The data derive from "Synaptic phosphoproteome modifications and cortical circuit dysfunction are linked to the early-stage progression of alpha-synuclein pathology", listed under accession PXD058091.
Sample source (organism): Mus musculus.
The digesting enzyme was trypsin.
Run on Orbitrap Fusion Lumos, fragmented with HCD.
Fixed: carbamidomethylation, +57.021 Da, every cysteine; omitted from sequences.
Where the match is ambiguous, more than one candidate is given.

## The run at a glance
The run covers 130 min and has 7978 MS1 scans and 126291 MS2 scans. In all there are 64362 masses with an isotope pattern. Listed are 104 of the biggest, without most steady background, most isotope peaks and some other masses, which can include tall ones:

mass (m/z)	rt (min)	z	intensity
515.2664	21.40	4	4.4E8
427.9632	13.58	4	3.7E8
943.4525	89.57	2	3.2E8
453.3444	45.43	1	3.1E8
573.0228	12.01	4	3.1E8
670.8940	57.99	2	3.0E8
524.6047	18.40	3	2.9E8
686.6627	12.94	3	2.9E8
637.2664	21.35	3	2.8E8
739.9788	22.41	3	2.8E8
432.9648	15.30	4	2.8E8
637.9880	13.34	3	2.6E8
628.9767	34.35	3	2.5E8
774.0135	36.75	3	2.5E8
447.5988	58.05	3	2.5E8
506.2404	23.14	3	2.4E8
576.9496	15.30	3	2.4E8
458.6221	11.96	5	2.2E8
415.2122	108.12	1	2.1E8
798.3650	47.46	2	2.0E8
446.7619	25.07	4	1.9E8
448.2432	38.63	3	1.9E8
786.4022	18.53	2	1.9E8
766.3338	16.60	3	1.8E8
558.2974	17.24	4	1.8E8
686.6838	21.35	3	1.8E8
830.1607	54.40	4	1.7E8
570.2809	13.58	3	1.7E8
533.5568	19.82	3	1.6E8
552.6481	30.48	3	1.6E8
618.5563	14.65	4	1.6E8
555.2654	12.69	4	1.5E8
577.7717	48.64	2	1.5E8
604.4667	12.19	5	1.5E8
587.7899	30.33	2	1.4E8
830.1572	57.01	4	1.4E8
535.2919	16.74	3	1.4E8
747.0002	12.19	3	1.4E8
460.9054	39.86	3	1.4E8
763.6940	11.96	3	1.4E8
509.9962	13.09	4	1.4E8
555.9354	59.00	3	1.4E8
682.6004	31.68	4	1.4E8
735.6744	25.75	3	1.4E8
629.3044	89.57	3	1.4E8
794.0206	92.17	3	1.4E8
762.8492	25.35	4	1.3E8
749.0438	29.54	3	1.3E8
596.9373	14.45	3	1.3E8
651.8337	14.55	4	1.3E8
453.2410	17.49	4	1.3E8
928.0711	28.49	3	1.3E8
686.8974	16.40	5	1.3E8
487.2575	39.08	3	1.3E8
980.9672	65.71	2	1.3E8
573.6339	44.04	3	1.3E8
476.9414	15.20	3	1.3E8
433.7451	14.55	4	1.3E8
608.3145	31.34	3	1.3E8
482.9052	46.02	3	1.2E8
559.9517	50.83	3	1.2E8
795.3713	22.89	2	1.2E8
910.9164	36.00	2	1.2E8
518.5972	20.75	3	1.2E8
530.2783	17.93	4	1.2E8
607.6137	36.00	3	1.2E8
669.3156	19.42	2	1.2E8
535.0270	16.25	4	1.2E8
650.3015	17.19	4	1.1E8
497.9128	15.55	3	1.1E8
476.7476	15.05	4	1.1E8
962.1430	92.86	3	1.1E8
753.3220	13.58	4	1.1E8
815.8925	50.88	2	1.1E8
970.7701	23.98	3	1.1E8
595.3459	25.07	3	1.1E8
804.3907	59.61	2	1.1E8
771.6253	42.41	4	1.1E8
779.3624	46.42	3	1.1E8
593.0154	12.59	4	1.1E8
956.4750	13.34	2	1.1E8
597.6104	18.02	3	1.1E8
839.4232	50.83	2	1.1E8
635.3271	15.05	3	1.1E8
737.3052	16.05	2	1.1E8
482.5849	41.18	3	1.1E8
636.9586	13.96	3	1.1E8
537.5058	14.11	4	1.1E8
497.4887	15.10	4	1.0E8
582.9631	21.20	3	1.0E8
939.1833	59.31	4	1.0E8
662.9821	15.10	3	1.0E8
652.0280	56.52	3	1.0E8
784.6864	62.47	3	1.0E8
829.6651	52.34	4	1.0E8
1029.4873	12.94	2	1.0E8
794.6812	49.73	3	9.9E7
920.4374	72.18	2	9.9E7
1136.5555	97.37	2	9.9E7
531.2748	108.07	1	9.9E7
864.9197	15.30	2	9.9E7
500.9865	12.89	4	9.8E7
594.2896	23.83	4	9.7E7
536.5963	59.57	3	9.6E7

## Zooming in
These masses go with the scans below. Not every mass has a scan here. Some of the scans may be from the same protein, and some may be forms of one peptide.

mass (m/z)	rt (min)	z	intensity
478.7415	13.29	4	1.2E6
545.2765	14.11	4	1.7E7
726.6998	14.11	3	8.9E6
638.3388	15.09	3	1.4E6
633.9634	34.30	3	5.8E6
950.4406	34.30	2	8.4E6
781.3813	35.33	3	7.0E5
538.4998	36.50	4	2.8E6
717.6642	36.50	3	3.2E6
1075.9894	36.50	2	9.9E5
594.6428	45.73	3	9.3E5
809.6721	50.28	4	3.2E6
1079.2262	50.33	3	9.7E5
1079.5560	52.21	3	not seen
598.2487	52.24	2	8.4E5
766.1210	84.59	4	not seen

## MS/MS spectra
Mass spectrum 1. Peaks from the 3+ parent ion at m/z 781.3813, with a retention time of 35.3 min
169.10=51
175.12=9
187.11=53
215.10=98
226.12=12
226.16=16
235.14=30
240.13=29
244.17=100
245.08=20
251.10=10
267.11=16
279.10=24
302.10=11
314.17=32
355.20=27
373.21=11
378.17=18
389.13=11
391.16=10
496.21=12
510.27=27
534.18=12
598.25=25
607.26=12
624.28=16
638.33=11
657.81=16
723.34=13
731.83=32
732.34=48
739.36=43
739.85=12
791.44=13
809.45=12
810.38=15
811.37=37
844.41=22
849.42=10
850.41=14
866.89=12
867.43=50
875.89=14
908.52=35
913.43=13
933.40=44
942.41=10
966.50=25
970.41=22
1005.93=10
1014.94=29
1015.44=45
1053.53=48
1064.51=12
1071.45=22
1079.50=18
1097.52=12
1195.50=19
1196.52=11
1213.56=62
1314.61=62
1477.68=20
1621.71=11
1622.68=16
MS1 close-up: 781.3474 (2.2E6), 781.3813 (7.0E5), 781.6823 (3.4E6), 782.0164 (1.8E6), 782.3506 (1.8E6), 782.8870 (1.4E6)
Peak labels: y2 +PK 244.17, y3 +E 373.21, y3(2+) 187.11, y8 844.41, y11 +PSS(+79.97) 1195.50, y11(2+) 598.25, b8 809.45, b9 +V 908.52, y2-18 226.16, y3-18 355.20, y9-98 913.43, y11-98 1097.52, b8-18 791.44, internal-PAA 240.13
Peptide matches:
1. SNLKPAPTVPAAPSS(+79.97)PDATSEPK - 80%
2. SNLKPAPTVPAAPS(+79.97)SPDATSEPK - 5%
The site of the modification is ambiguous.
Source protein: Cell cycle exit and neuronal differentiation protein 1 (Cend1, Q9JKC6)

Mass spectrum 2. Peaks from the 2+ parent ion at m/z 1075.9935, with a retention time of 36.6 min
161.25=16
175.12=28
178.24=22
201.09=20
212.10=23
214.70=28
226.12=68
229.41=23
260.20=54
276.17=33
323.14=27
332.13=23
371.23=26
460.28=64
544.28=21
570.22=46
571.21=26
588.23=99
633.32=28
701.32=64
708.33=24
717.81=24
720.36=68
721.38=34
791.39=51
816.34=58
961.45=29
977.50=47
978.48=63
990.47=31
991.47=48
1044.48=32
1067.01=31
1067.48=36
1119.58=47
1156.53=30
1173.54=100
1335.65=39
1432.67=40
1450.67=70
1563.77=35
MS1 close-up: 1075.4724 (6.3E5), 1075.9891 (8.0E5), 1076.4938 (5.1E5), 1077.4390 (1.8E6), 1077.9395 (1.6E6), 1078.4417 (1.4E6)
Peak labels: y2 +IK 260.20, y4 +AE 460.28, y6 +ME 720.36, y7 +A 791.39, y9 +EA 991.47, y10 +K 1119.58, y12 +SE 1335.65, y13 +D 1450.67, y14 +I 1563.77, b5 588.23, b6 +I 701.32, b7 +D 816.34, y3-18 371.23, y13-18 1432.67, b5-18 570.22, b5-17 571.21, prec-18(2+) 1067.01, prec-17(2+) 1067.48, internal-EA 201.09, internal-AME 332.13
Peptide matches:
1. DDNKDIDSEKEAAMEAEIK - 99%
Source protein: Transcription elongation regulator 1 (Tcerg1, Q8CGF7)

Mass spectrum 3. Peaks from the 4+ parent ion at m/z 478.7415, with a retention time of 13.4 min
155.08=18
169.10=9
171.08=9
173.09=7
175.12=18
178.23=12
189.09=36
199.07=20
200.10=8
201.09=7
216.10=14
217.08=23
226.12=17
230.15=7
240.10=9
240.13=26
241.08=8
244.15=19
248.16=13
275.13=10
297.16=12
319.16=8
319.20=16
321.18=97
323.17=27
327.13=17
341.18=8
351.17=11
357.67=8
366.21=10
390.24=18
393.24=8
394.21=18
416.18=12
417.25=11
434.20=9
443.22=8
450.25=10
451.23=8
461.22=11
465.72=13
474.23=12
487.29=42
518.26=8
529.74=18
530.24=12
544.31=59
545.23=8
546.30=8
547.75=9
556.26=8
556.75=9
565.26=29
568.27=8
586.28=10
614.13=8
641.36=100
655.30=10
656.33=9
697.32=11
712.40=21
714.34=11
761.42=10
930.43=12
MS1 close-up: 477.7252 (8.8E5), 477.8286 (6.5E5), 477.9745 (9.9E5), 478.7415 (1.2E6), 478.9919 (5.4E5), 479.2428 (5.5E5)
Peak labels: y2 +TK 248.16, y3 +A 319.20, y4 +A 390.24, y5 +P 487.29, y5(2+) 244.15, y6 +G 544.31, y7 +P 641.36, y7(2+) 321.18, y8 +A 712.40, b2 +DT 217.08, b4 +QA 416.18, b5 +E 545.23, b8 +KQE 930.43, b8(2+) 465.72, b9(2+) +Q 529.74, b10(2+) +A 565.26, y2-18 230.15, b2-18 199.07, b3-18 327.13, b6-18 655.30, b10-18(2+) 556.26, b10-17(2+) 556.75, a2 189.09, internal-PG 155.08, internal-AP 169.10, internal-AT 173.09, internal-QA 200.10, internal-AE 201.09, internal-APG 226.12, internal-AAP 240.13, internal-AAPG 297.16, internal-APGP 323.17, internal-PAAT 341.18, internal-PGPAA 394.21
Peptide matches:
1. DTQAEKQEQAAAPGPAATK - 99%
Source protein: Cell cycle exit and neuronal differentiation protein 1 (Cend1, Q9JKC6)

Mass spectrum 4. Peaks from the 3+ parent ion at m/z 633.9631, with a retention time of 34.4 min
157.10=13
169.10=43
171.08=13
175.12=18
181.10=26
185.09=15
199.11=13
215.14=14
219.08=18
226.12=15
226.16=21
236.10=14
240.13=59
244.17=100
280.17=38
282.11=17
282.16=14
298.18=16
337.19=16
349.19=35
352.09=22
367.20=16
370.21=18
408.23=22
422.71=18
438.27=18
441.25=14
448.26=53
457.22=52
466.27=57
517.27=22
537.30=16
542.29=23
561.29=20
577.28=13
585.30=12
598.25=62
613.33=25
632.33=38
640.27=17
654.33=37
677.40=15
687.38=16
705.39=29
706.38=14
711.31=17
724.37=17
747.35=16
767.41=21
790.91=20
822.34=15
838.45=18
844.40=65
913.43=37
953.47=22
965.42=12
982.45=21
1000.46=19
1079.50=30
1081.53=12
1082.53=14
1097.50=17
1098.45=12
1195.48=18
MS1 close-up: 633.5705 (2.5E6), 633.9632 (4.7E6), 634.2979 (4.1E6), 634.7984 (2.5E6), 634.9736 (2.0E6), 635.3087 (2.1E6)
Peak labels: y2 +PK 244.17, y5 +TSE 561.29, y6 +A 632.33, y7 +D 747.35, y8 +P 844.40, y8(2+) 422.71, y11 +PSS(+79.97) 1195.48, y11(2+) 598.25, b2 +PA 169.10, b4 +PT 367.20, b5 +V 466.27, b8 +PAA 705.39, y2-18 226.16, y9-98 913.43, y9-98(2+) 457.22, y10-98 1000.46, y11-98 1097.50, b4-18 349.19, b5-18 448.26, b8-18 687.38, a5 438.27, a8 677.40, internal-PS-28 157.10, internal-PT-18 181.10, internal-PS 185.09, internal-PT 199.11, internal-PAA 240.13, internal-PTV-18 280.17, internal-PTV 298.18, internal-PAAP 337.19, internal-PSS(+79.97) 352.09, internal-PTVPAA 537.30
Peptide matches:
1. PAPTVPAAPSS(+79.97)PDATSEPK - 98%
Source protein: Cell cycle exit and neuronal differentiation protein 1 (Cend1, Q9JKC6)

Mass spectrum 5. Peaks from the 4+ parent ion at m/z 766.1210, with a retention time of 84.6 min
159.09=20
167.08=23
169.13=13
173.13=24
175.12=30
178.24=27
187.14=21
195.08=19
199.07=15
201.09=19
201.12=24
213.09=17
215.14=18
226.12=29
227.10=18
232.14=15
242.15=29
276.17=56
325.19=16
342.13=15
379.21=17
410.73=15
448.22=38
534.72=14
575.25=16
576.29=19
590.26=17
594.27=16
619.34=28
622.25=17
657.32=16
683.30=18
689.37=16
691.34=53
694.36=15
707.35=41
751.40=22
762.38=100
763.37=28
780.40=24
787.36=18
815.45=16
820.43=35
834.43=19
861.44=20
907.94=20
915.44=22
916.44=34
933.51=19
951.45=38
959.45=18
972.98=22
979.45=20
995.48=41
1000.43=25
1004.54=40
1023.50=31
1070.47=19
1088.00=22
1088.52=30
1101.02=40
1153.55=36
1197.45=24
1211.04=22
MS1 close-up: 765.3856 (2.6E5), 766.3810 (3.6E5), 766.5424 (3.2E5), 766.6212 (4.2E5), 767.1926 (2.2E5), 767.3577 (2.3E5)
Peak labels: y1 +R 175.12, y2 +T 276.17, y4 +GD 448.22, y7 +GSV 691.34, y8 +A 762.38, y9 +V 861.44, b6 594.27, b7 +I 707.35, b8 +L 820.43, b9 +L 933.51, b10 +A 1004.54, b18(2+) 979.45, b20(2+) +NE 1101.02
Peptide matches:
1. VDAHGNILLAPMDVHNEMNEVAGSVGDTR - 90%
Source protein: Gamma-aminobutyric acid receptor subunit beta-3 (Gabrb3, P63080)

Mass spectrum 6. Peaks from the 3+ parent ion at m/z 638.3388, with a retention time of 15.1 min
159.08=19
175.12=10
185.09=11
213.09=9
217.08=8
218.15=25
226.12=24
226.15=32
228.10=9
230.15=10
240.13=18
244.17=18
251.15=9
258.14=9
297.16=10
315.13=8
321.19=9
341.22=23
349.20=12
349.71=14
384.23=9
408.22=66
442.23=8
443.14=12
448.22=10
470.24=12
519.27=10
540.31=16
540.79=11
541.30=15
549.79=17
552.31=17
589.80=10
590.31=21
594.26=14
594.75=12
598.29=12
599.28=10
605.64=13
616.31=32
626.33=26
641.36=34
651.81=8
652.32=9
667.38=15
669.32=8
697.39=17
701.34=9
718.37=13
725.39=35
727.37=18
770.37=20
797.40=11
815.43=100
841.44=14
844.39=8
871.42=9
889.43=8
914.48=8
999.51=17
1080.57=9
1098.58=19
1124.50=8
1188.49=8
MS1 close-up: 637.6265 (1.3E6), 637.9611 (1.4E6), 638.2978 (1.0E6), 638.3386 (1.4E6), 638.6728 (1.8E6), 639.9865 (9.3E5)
Peak labels: y2 +AK 218.15, y5 +TAE 519.27, y6 +A 590.31, y7 +Q 718.37, y8 +P 815.43, y8(2+) 408.22, y9 +V 914.48, b2 +SA 159.08, b8 770.37, b9 +T 871.42, b10 +K 999.51, b11 +V 1098.58, b11(2+) 549.79, y7-17 701.34, b3-18 228.10, b4-18 315.13, b11-18 1080.57, b11-18(2+) 540.79, internal-PQA 297.16, internal-KPDT 442.23, internal-PDTKV 541.30, internal-PKPDTK 667.38
Peptide matches:
1. SASSPKPDTKVPQATAEAK - 99%
Source protein: Cell cycle exit and neuronal differentiation protein 1 (Cend1, Q9JKC6)

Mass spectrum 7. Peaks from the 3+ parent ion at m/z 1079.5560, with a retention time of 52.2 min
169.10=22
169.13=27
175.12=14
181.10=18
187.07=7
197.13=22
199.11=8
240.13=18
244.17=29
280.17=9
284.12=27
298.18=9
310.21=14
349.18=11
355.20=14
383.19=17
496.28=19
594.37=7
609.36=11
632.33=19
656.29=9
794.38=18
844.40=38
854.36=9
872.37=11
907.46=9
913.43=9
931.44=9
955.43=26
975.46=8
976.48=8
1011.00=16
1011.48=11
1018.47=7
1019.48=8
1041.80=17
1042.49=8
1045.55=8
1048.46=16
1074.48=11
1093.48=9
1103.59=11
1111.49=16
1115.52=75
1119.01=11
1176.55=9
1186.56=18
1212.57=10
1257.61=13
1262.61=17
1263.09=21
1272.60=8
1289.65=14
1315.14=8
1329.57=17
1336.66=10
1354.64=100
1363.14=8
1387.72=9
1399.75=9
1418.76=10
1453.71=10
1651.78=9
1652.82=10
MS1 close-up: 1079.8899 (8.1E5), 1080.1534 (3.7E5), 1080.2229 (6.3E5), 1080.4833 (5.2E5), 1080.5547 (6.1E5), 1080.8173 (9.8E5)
Peak labels: y2 +PK 244.17, y6 632.33, y8 +PD 844.40, y9 +S 931.44, y10 +S 1018.47, y11 +P 1115.52, y12 +A 1186.56, y13 +A 1257.61, y14 +P 1354.64, y15 +V 1453.71, b2 +AD 187.07, b3 +P 284.12, b4 +V 383.19, b5 +L 496.28, b6 +L 609.36, b12 1289.65, y3-18 355.20, y9-18 913.43, y14-18 1336.66, b13-18 1399.75, internal-PA 169.10, internal-PV-28 169.13, internal-PT-18 181.10, internal-PV 197.13, internal-PT 199.11, internal-PAA 240.13, internal-PTV-18 280.17, internal-PTV 298.18, internal-PVL 310.21
Peptide matches:
1. ADPVLLNN(+0.98)HSNLKPAPTVPAAPSSPDATSEPK - 40%
2. ADPVLLN(+0.98)NHSNLKPAPTVPAAPSSPDATSEPK - 35%
3. ADPVLLNNHSN(+0.98)LKPAPTVPAAPSSPDATSEPK - 20%
The site of the modification is ambiguous.
Source protein: Cell cycle exit and neuronal differentiation protein 1 (Cend1, Q9JKC6)

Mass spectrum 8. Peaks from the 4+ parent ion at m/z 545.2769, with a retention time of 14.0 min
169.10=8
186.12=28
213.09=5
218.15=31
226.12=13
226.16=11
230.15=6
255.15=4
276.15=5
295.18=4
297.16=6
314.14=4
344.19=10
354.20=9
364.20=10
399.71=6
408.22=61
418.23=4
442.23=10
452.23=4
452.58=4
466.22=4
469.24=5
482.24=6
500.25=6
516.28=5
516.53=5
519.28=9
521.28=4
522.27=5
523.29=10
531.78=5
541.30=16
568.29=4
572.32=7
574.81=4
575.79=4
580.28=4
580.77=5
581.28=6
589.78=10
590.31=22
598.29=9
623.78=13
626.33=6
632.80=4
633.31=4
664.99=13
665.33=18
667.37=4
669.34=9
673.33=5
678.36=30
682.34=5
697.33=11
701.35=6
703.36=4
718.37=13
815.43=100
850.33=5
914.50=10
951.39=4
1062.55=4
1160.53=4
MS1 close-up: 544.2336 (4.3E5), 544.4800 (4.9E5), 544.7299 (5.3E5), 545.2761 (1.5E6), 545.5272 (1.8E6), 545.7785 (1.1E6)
Compared with scan 6, this peptide measures about 265.08 Da heavier. Shared peaks include that scan's y2, y5, y6, y7, y8, y8(2+) and y9. Moved by the same mass, divided by the ion's charge: scan 6's b11(2+) to 682.34 (b13(2+) here).
Peak labels: y2 +AK 218.15, y4 +AE 418.23, y5 +T 519.28, y6 +A 590.31, y7 +Q 718.37, y8 +P 815.43, y8(2+) 408.22, y9 +V 914.50, y11(2+) +TK 572.32, y13(2+) +PD 678.36, y13(3+) 452.58, y19(3+) 664.99, b2 +GK 186.12, b4 +SA 344.19, b12(2+) 632.80, b13(2+) +V 682.34, y7-17 701.35, y8-17(2+) 399.71, b2-17 169.10, b3-18 255.15, b6-98 500.25, b10-98(2+) 469.24, b13-18(2+) 673.33, internal-PD 213.09, internal-PQ 226.12, internal-PK 226.16, internal-TK 230.15, internal-PQA 297.16, internal-PDT 314.14, internal-KPDT 442.23, internal-PDTKV 541.30, internal-PQATAE 598.29, y19(3+) isotope 665.33
Peptide matches:
1. GKSASS(+79.97)PKPDTKVPQATAEAK - 70%
2. GKSAS(+79.97)SPKPDTKVPQATAEAK - 25%
The site of the modification is ambiguous.
Source protein: Cell cycle exit and neuronal differentiation protein 1 (Cend1, Q9JKC6)

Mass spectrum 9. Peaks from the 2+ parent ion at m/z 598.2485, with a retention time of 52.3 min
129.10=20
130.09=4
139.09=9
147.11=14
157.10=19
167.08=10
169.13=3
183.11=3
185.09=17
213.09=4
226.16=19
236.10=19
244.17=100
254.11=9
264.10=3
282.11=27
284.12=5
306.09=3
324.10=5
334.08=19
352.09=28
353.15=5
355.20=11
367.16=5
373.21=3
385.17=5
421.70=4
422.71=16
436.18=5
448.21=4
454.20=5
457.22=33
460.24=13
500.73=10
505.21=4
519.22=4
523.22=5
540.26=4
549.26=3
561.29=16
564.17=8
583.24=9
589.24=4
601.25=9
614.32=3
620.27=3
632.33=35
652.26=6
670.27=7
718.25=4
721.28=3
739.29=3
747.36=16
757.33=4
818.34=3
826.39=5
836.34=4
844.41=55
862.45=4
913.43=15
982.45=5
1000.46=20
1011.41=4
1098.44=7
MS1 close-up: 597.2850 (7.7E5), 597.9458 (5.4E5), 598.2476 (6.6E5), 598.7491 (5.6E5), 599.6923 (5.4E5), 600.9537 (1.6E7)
Against scan 4, the neutral mass is about 704.39 Da lighter. The peaks in common include scan 4's y2, y5, y6, y7, y8 and y8(2+).
Peak labels: y1 +K 147.11, y2 +P 244.17, y3 +E 373.21, y4 +S 460.24, y5 +T 561.29, y6 +A 632.33, y7 +D 747.36, y8 +P 844.41, y8(2+) 422.71, y9 +S(+79.97) 1011.41, y10 +S 1098.44, b2 +PS 185.09, b3 +S(+79.97) 352.09, b5 +PD 564.17, y1-18 129.10, y1-17 130.09, y2-18 226.16, y3-18 355.20, y6-18 614.32, y8-18 826.39, y9-98 913.43, y9-98(2+) 457.22, y10-98 1000.46, y10-98(2+) 500.73, b2-18 167.08, b3-98 254.11, b3-18 334.08, b7-18 718.25, a2 157.10, a3 324.10, prec-98(2+) 549.26, prec-18(2+) 589.24, internal-PD 213.09, internal-PDA 284.12, internal-PDAT 385.17, internal-PDATSE 601.25
Peptide matches:
1. PSS(+79.97)PDATSEPK - 99%
Source protein: Cell cycle exit and neuronal differentiation protein 1 (Cend1, Q9JKC6)

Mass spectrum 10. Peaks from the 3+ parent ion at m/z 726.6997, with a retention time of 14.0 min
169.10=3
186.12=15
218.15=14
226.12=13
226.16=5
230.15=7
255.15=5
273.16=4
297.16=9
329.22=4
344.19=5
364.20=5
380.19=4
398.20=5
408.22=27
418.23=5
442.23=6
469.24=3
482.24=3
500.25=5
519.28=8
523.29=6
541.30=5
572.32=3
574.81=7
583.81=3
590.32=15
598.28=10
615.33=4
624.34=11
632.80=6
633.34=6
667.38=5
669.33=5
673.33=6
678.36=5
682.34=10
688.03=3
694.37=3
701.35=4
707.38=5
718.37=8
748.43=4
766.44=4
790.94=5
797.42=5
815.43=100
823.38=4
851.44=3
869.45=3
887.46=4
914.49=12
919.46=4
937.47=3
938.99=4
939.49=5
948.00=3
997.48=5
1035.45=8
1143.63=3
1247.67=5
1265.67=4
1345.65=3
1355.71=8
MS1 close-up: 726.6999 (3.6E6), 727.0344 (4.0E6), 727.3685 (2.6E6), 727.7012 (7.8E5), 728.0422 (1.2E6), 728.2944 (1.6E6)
Relative to scan 6, this peptide measures about 265.08 Da heavier. Recurring here: that scan's y2, y5, y6, y7, y8, y8(2+) and y9. Shifted by that mass, divided by the ion's charge: that scan's b8 to 1035.45 (b10 here), b11(2+) to 682.34 (b13(2+) here).
Peak labels: y2 +AK 218.15, y4 +AE 418.23, y5 +T 519.28, y6 +A 590.32, y7 +Q 718.37, y8 +P 815.43, y8(2+) 408.22, y9 +V 914.49, y11 +TK 1143.63, y11(2+) 572.32, y13 +PD 1355.71, y13(2+) 678.36, y15(2+) +PK 790.94, b2 +GK 186.12, b3 +S 273.16, b4 +A 344.19, b8 823.38, b10 +PD 1035.45, b12(2+) +TK 632.80, b13(2+) +V 682.34, y7-17 701.35, y8-18 797.42, y19-98(2+) 948.00, b2-17 169.10, b3-18 255.15, b6-98 500.25, b10-98 937.47, b10-98(2+) 469.24, b12-98(2+) 583.81, b13-18 1345.65, b13-18(2+) 673.33, internal-PQ 226.12, internal-PK 226.16, internal-TK 230.15, internal-PQA 297.16, internal-TKV 329.22, internal-PQAT 398.20, internal-KPDT 442.23, internal-PDTKV 541.30, internal-PQATAE 598.28, internal-PKPDTK 667.38
Peptide matches:
1. GKSASS(+79.97)PKPDTKVPQATAEAK - 75%
2. GKSAS(+79.97)SPKPDTKVPQATAEAK - 20%
The site of the modification is ambiguous.
Source protein: Cell cycle exit and neuronal differentiation protein 1 (Cend1, Q9JKC6)

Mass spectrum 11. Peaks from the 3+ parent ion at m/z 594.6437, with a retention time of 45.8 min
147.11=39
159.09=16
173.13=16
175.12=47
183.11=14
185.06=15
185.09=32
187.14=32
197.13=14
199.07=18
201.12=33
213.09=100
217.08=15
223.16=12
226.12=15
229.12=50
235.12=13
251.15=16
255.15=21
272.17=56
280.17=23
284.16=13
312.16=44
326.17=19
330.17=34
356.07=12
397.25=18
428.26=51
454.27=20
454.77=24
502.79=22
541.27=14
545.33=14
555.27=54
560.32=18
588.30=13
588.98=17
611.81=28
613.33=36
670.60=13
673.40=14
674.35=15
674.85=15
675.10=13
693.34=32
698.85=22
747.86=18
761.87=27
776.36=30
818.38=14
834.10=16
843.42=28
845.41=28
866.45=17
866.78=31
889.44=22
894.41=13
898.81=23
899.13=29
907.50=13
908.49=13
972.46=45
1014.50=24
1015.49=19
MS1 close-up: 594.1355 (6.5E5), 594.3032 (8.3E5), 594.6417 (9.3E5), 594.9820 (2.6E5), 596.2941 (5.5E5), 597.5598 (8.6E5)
Peak labels: y1 +K 147.11, y3 +HL 397.25, y4 +Y 560.32, y5 +I 673.40, b5 613.33, b7 +TE 843.42, b8 +E 972.46, b9(2+) +H 555.27, b10(2+) +I 611.81, b11(2+) +Y 693.34, b12(2+) +H 761.87, y12-18(2+) 747.86, prec-17(3+) 588.98, internal-LDT-18 312.16, internal-LDT 330.17
Peptide matches:
1. RIDLDTEEHIYHLK - 99%
Source protein: Oxysterol-binding protein-related protein 6 (Osbpl6, Q8BXR9)

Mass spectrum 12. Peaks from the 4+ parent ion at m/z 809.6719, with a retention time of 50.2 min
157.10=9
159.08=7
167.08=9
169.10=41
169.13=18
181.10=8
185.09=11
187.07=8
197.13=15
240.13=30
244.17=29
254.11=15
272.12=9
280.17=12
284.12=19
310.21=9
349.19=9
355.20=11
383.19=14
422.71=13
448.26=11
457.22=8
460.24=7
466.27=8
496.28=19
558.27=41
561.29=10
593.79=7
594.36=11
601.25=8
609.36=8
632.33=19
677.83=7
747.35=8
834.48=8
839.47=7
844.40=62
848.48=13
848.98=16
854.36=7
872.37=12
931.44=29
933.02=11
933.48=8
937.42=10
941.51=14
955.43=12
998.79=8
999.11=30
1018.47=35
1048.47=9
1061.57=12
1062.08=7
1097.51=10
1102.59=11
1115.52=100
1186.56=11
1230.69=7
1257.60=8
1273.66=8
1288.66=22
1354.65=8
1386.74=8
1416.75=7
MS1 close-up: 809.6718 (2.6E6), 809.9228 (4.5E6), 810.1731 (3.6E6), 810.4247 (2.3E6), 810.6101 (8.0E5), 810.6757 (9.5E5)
Against scan 4, this peptide measures about 1335.79 Da heavier. The peaks in common include scan 4's y2, y5, y6, y7, y8 and y8(2+).
Peak labels: y2 +PK 244.17, y4 +SE 460.24, y5 +T 561.29, y6 +A 632.33, y7 +D 747.35, y8 +P 844.40, y8(2+) 422.71, y9 +S 931.44, y10 +S 1018.47, y11 +P 1115.52, y11(2+) 558.27, y12 +A 1186.56, y12(2+) 593.79, y13 +A 1257.60, y14 +P 1354.65, y14(2+) 677.83, b2 +AD 187.07, b3 +P 284.12, b4 +V 383.19, b5 +L 496.28, b6 +L 609.36, b12 1288.66, b13 +K 1416.75, b18(2+) 941.51, y3-18 355.20, y9-18(2+) 457.22, y11-18 1097.51, a2 159.08, internal-PS-28 157.10, internal-PS-18 167.08, internal-PA 169.10, internal-PV-28 169.13, internal-PS 185.09, internal-PV 197.13, internal-PAA 240.13, internal-PSS-18 254.11, internal-PSS 272.12, internal-PVL 310.21, internal-PAPTV 466.27, internal-PDATSE 601.25
Peptide matches:
1. ADPVLLNNHSNLKPAPTVPAAPSSPDATSEPK - 99%
Source protein: Cell cycle exit and neuronal differentiation protein 1 (Cend1, Q9JKC6)

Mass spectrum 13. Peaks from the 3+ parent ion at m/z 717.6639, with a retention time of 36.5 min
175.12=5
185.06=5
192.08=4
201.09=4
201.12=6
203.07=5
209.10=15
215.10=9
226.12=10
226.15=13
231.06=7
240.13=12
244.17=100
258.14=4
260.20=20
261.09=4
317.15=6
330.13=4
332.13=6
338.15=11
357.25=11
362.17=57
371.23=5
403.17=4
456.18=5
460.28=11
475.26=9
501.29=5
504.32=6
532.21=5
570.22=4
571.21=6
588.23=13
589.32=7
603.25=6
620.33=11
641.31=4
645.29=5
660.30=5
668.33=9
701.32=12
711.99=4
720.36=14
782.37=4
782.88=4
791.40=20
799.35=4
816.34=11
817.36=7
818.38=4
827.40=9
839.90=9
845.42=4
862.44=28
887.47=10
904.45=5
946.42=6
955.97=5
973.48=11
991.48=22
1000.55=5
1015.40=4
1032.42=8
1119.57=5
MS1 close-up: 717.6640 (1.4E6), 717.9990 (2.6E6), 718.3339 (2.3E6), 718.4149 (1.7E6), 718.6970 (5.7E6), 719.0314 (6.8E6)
The same neutral mass as scan 2, at another charge and at about the same time. Recurring here: scan 2's b6, b7, y2, y4, y6, y7, y9 and y10.
Peak labels: y2 +IK 260.20, y4 +AE 460.28, y5 +E 589.32, y6 +M 720.36, y7 +A 791.40, y8 +A 862.44, y9 +E 991.48, y10 +K 1119.57, y12(2+) +SE 668.33, y15(2+) +DID 839.90, b2 +DD 231.06, b5 +NKD 588.23, b6 +I 701.32, b7 +D 816.34, b9 +SE 1032.42, b11(2+) +KE 645.29, y3-18 371.23, y8-17 845.42, y9-18 973.48, b4-17 456.18, b5-18 570.22, b9-17 1015.40, a2 203.07, prec-17(3+) 711.99, internal-EAE 330.13, internal-AME 332.13, internal-EAAM 403.17
Peptide matches:
1. DDNKDIDSEKEAAMEAEIK - 99%
Source protein: Transcription elongation regulator 1 (Tcerg1, Q8CGF7)

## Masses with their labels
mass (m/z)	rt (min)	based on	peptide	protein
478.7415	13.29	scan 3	DTQAEKQEQAAAPGPAATK	Cend1
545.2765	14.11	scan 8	GKSASS(+79.97)PKPDTKVPQATAEAK (site uncertain)	Cend1
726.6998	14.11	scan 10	GKSASS(+79.97)PKPDTKVPQATAEAK (site uncertain)	Cend1
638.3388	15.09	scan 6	SASSPKPDTKVPQATAEAK	Cend1
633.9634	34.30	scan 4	PAPTVPAAPSS(+79.97)PDATSEPK	Cend1
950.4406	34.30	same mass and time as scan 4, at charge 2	PAPTVPAAPSS(+79.97)PDATSEPK	Cend1
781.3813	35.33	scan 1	SNLKPAPTVPAAPSS(+79.97)PDATSEPK (site uncertain)	Cend1
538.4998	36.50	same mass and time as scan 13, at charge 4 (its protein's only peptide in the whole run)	DDNKDIDSEKEAAMEAEIK	Tcerg1 (rests on one peptide)
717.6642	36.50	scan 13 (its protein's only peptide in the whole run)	DDNKDIDSEKEAAMEAEIK	Tcerg1 (rests on one peptide)
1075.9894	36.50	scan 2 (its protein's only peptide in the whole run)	DDNKDIDSEKEAAMEAEIK	Tcerg1 (rests on one peptide)
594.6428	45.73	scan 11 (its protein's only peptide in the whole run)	RIDLDTEEHIYHLK	Osbpl6 (rests on one peptide)
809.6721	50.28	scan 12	ADPVLLNNHSNLKPAPTVPAAPSSPDATSEPK	Cend1
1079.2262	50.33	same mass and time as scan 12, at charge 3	ADPVLLNNHSNLKPAPTVPAAPSSPDATSEPK	Cend1
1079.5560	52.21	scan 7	ADPVLLNN(+0.98)HSNLKPAPTVPAAPSSPDATSEPK (site uncertain)	Cend1
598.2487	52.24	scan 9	PSS(+79.97)PDATSEPK	Cend1
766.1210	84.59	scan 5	VDAHGNILLAPMDVHNEMNEVAGSVGDTR	Gabrb3

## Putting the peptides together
- Scans 1, 3, 4, 6, 7, 8, 9, 10 and 12: 7 peptides of Cell cycle exit and neuronal differentiation protein 1 (Cend1, Q9JKC6). These scans cover residues 5-25, 43-61 and 67-98 of its 149 residues.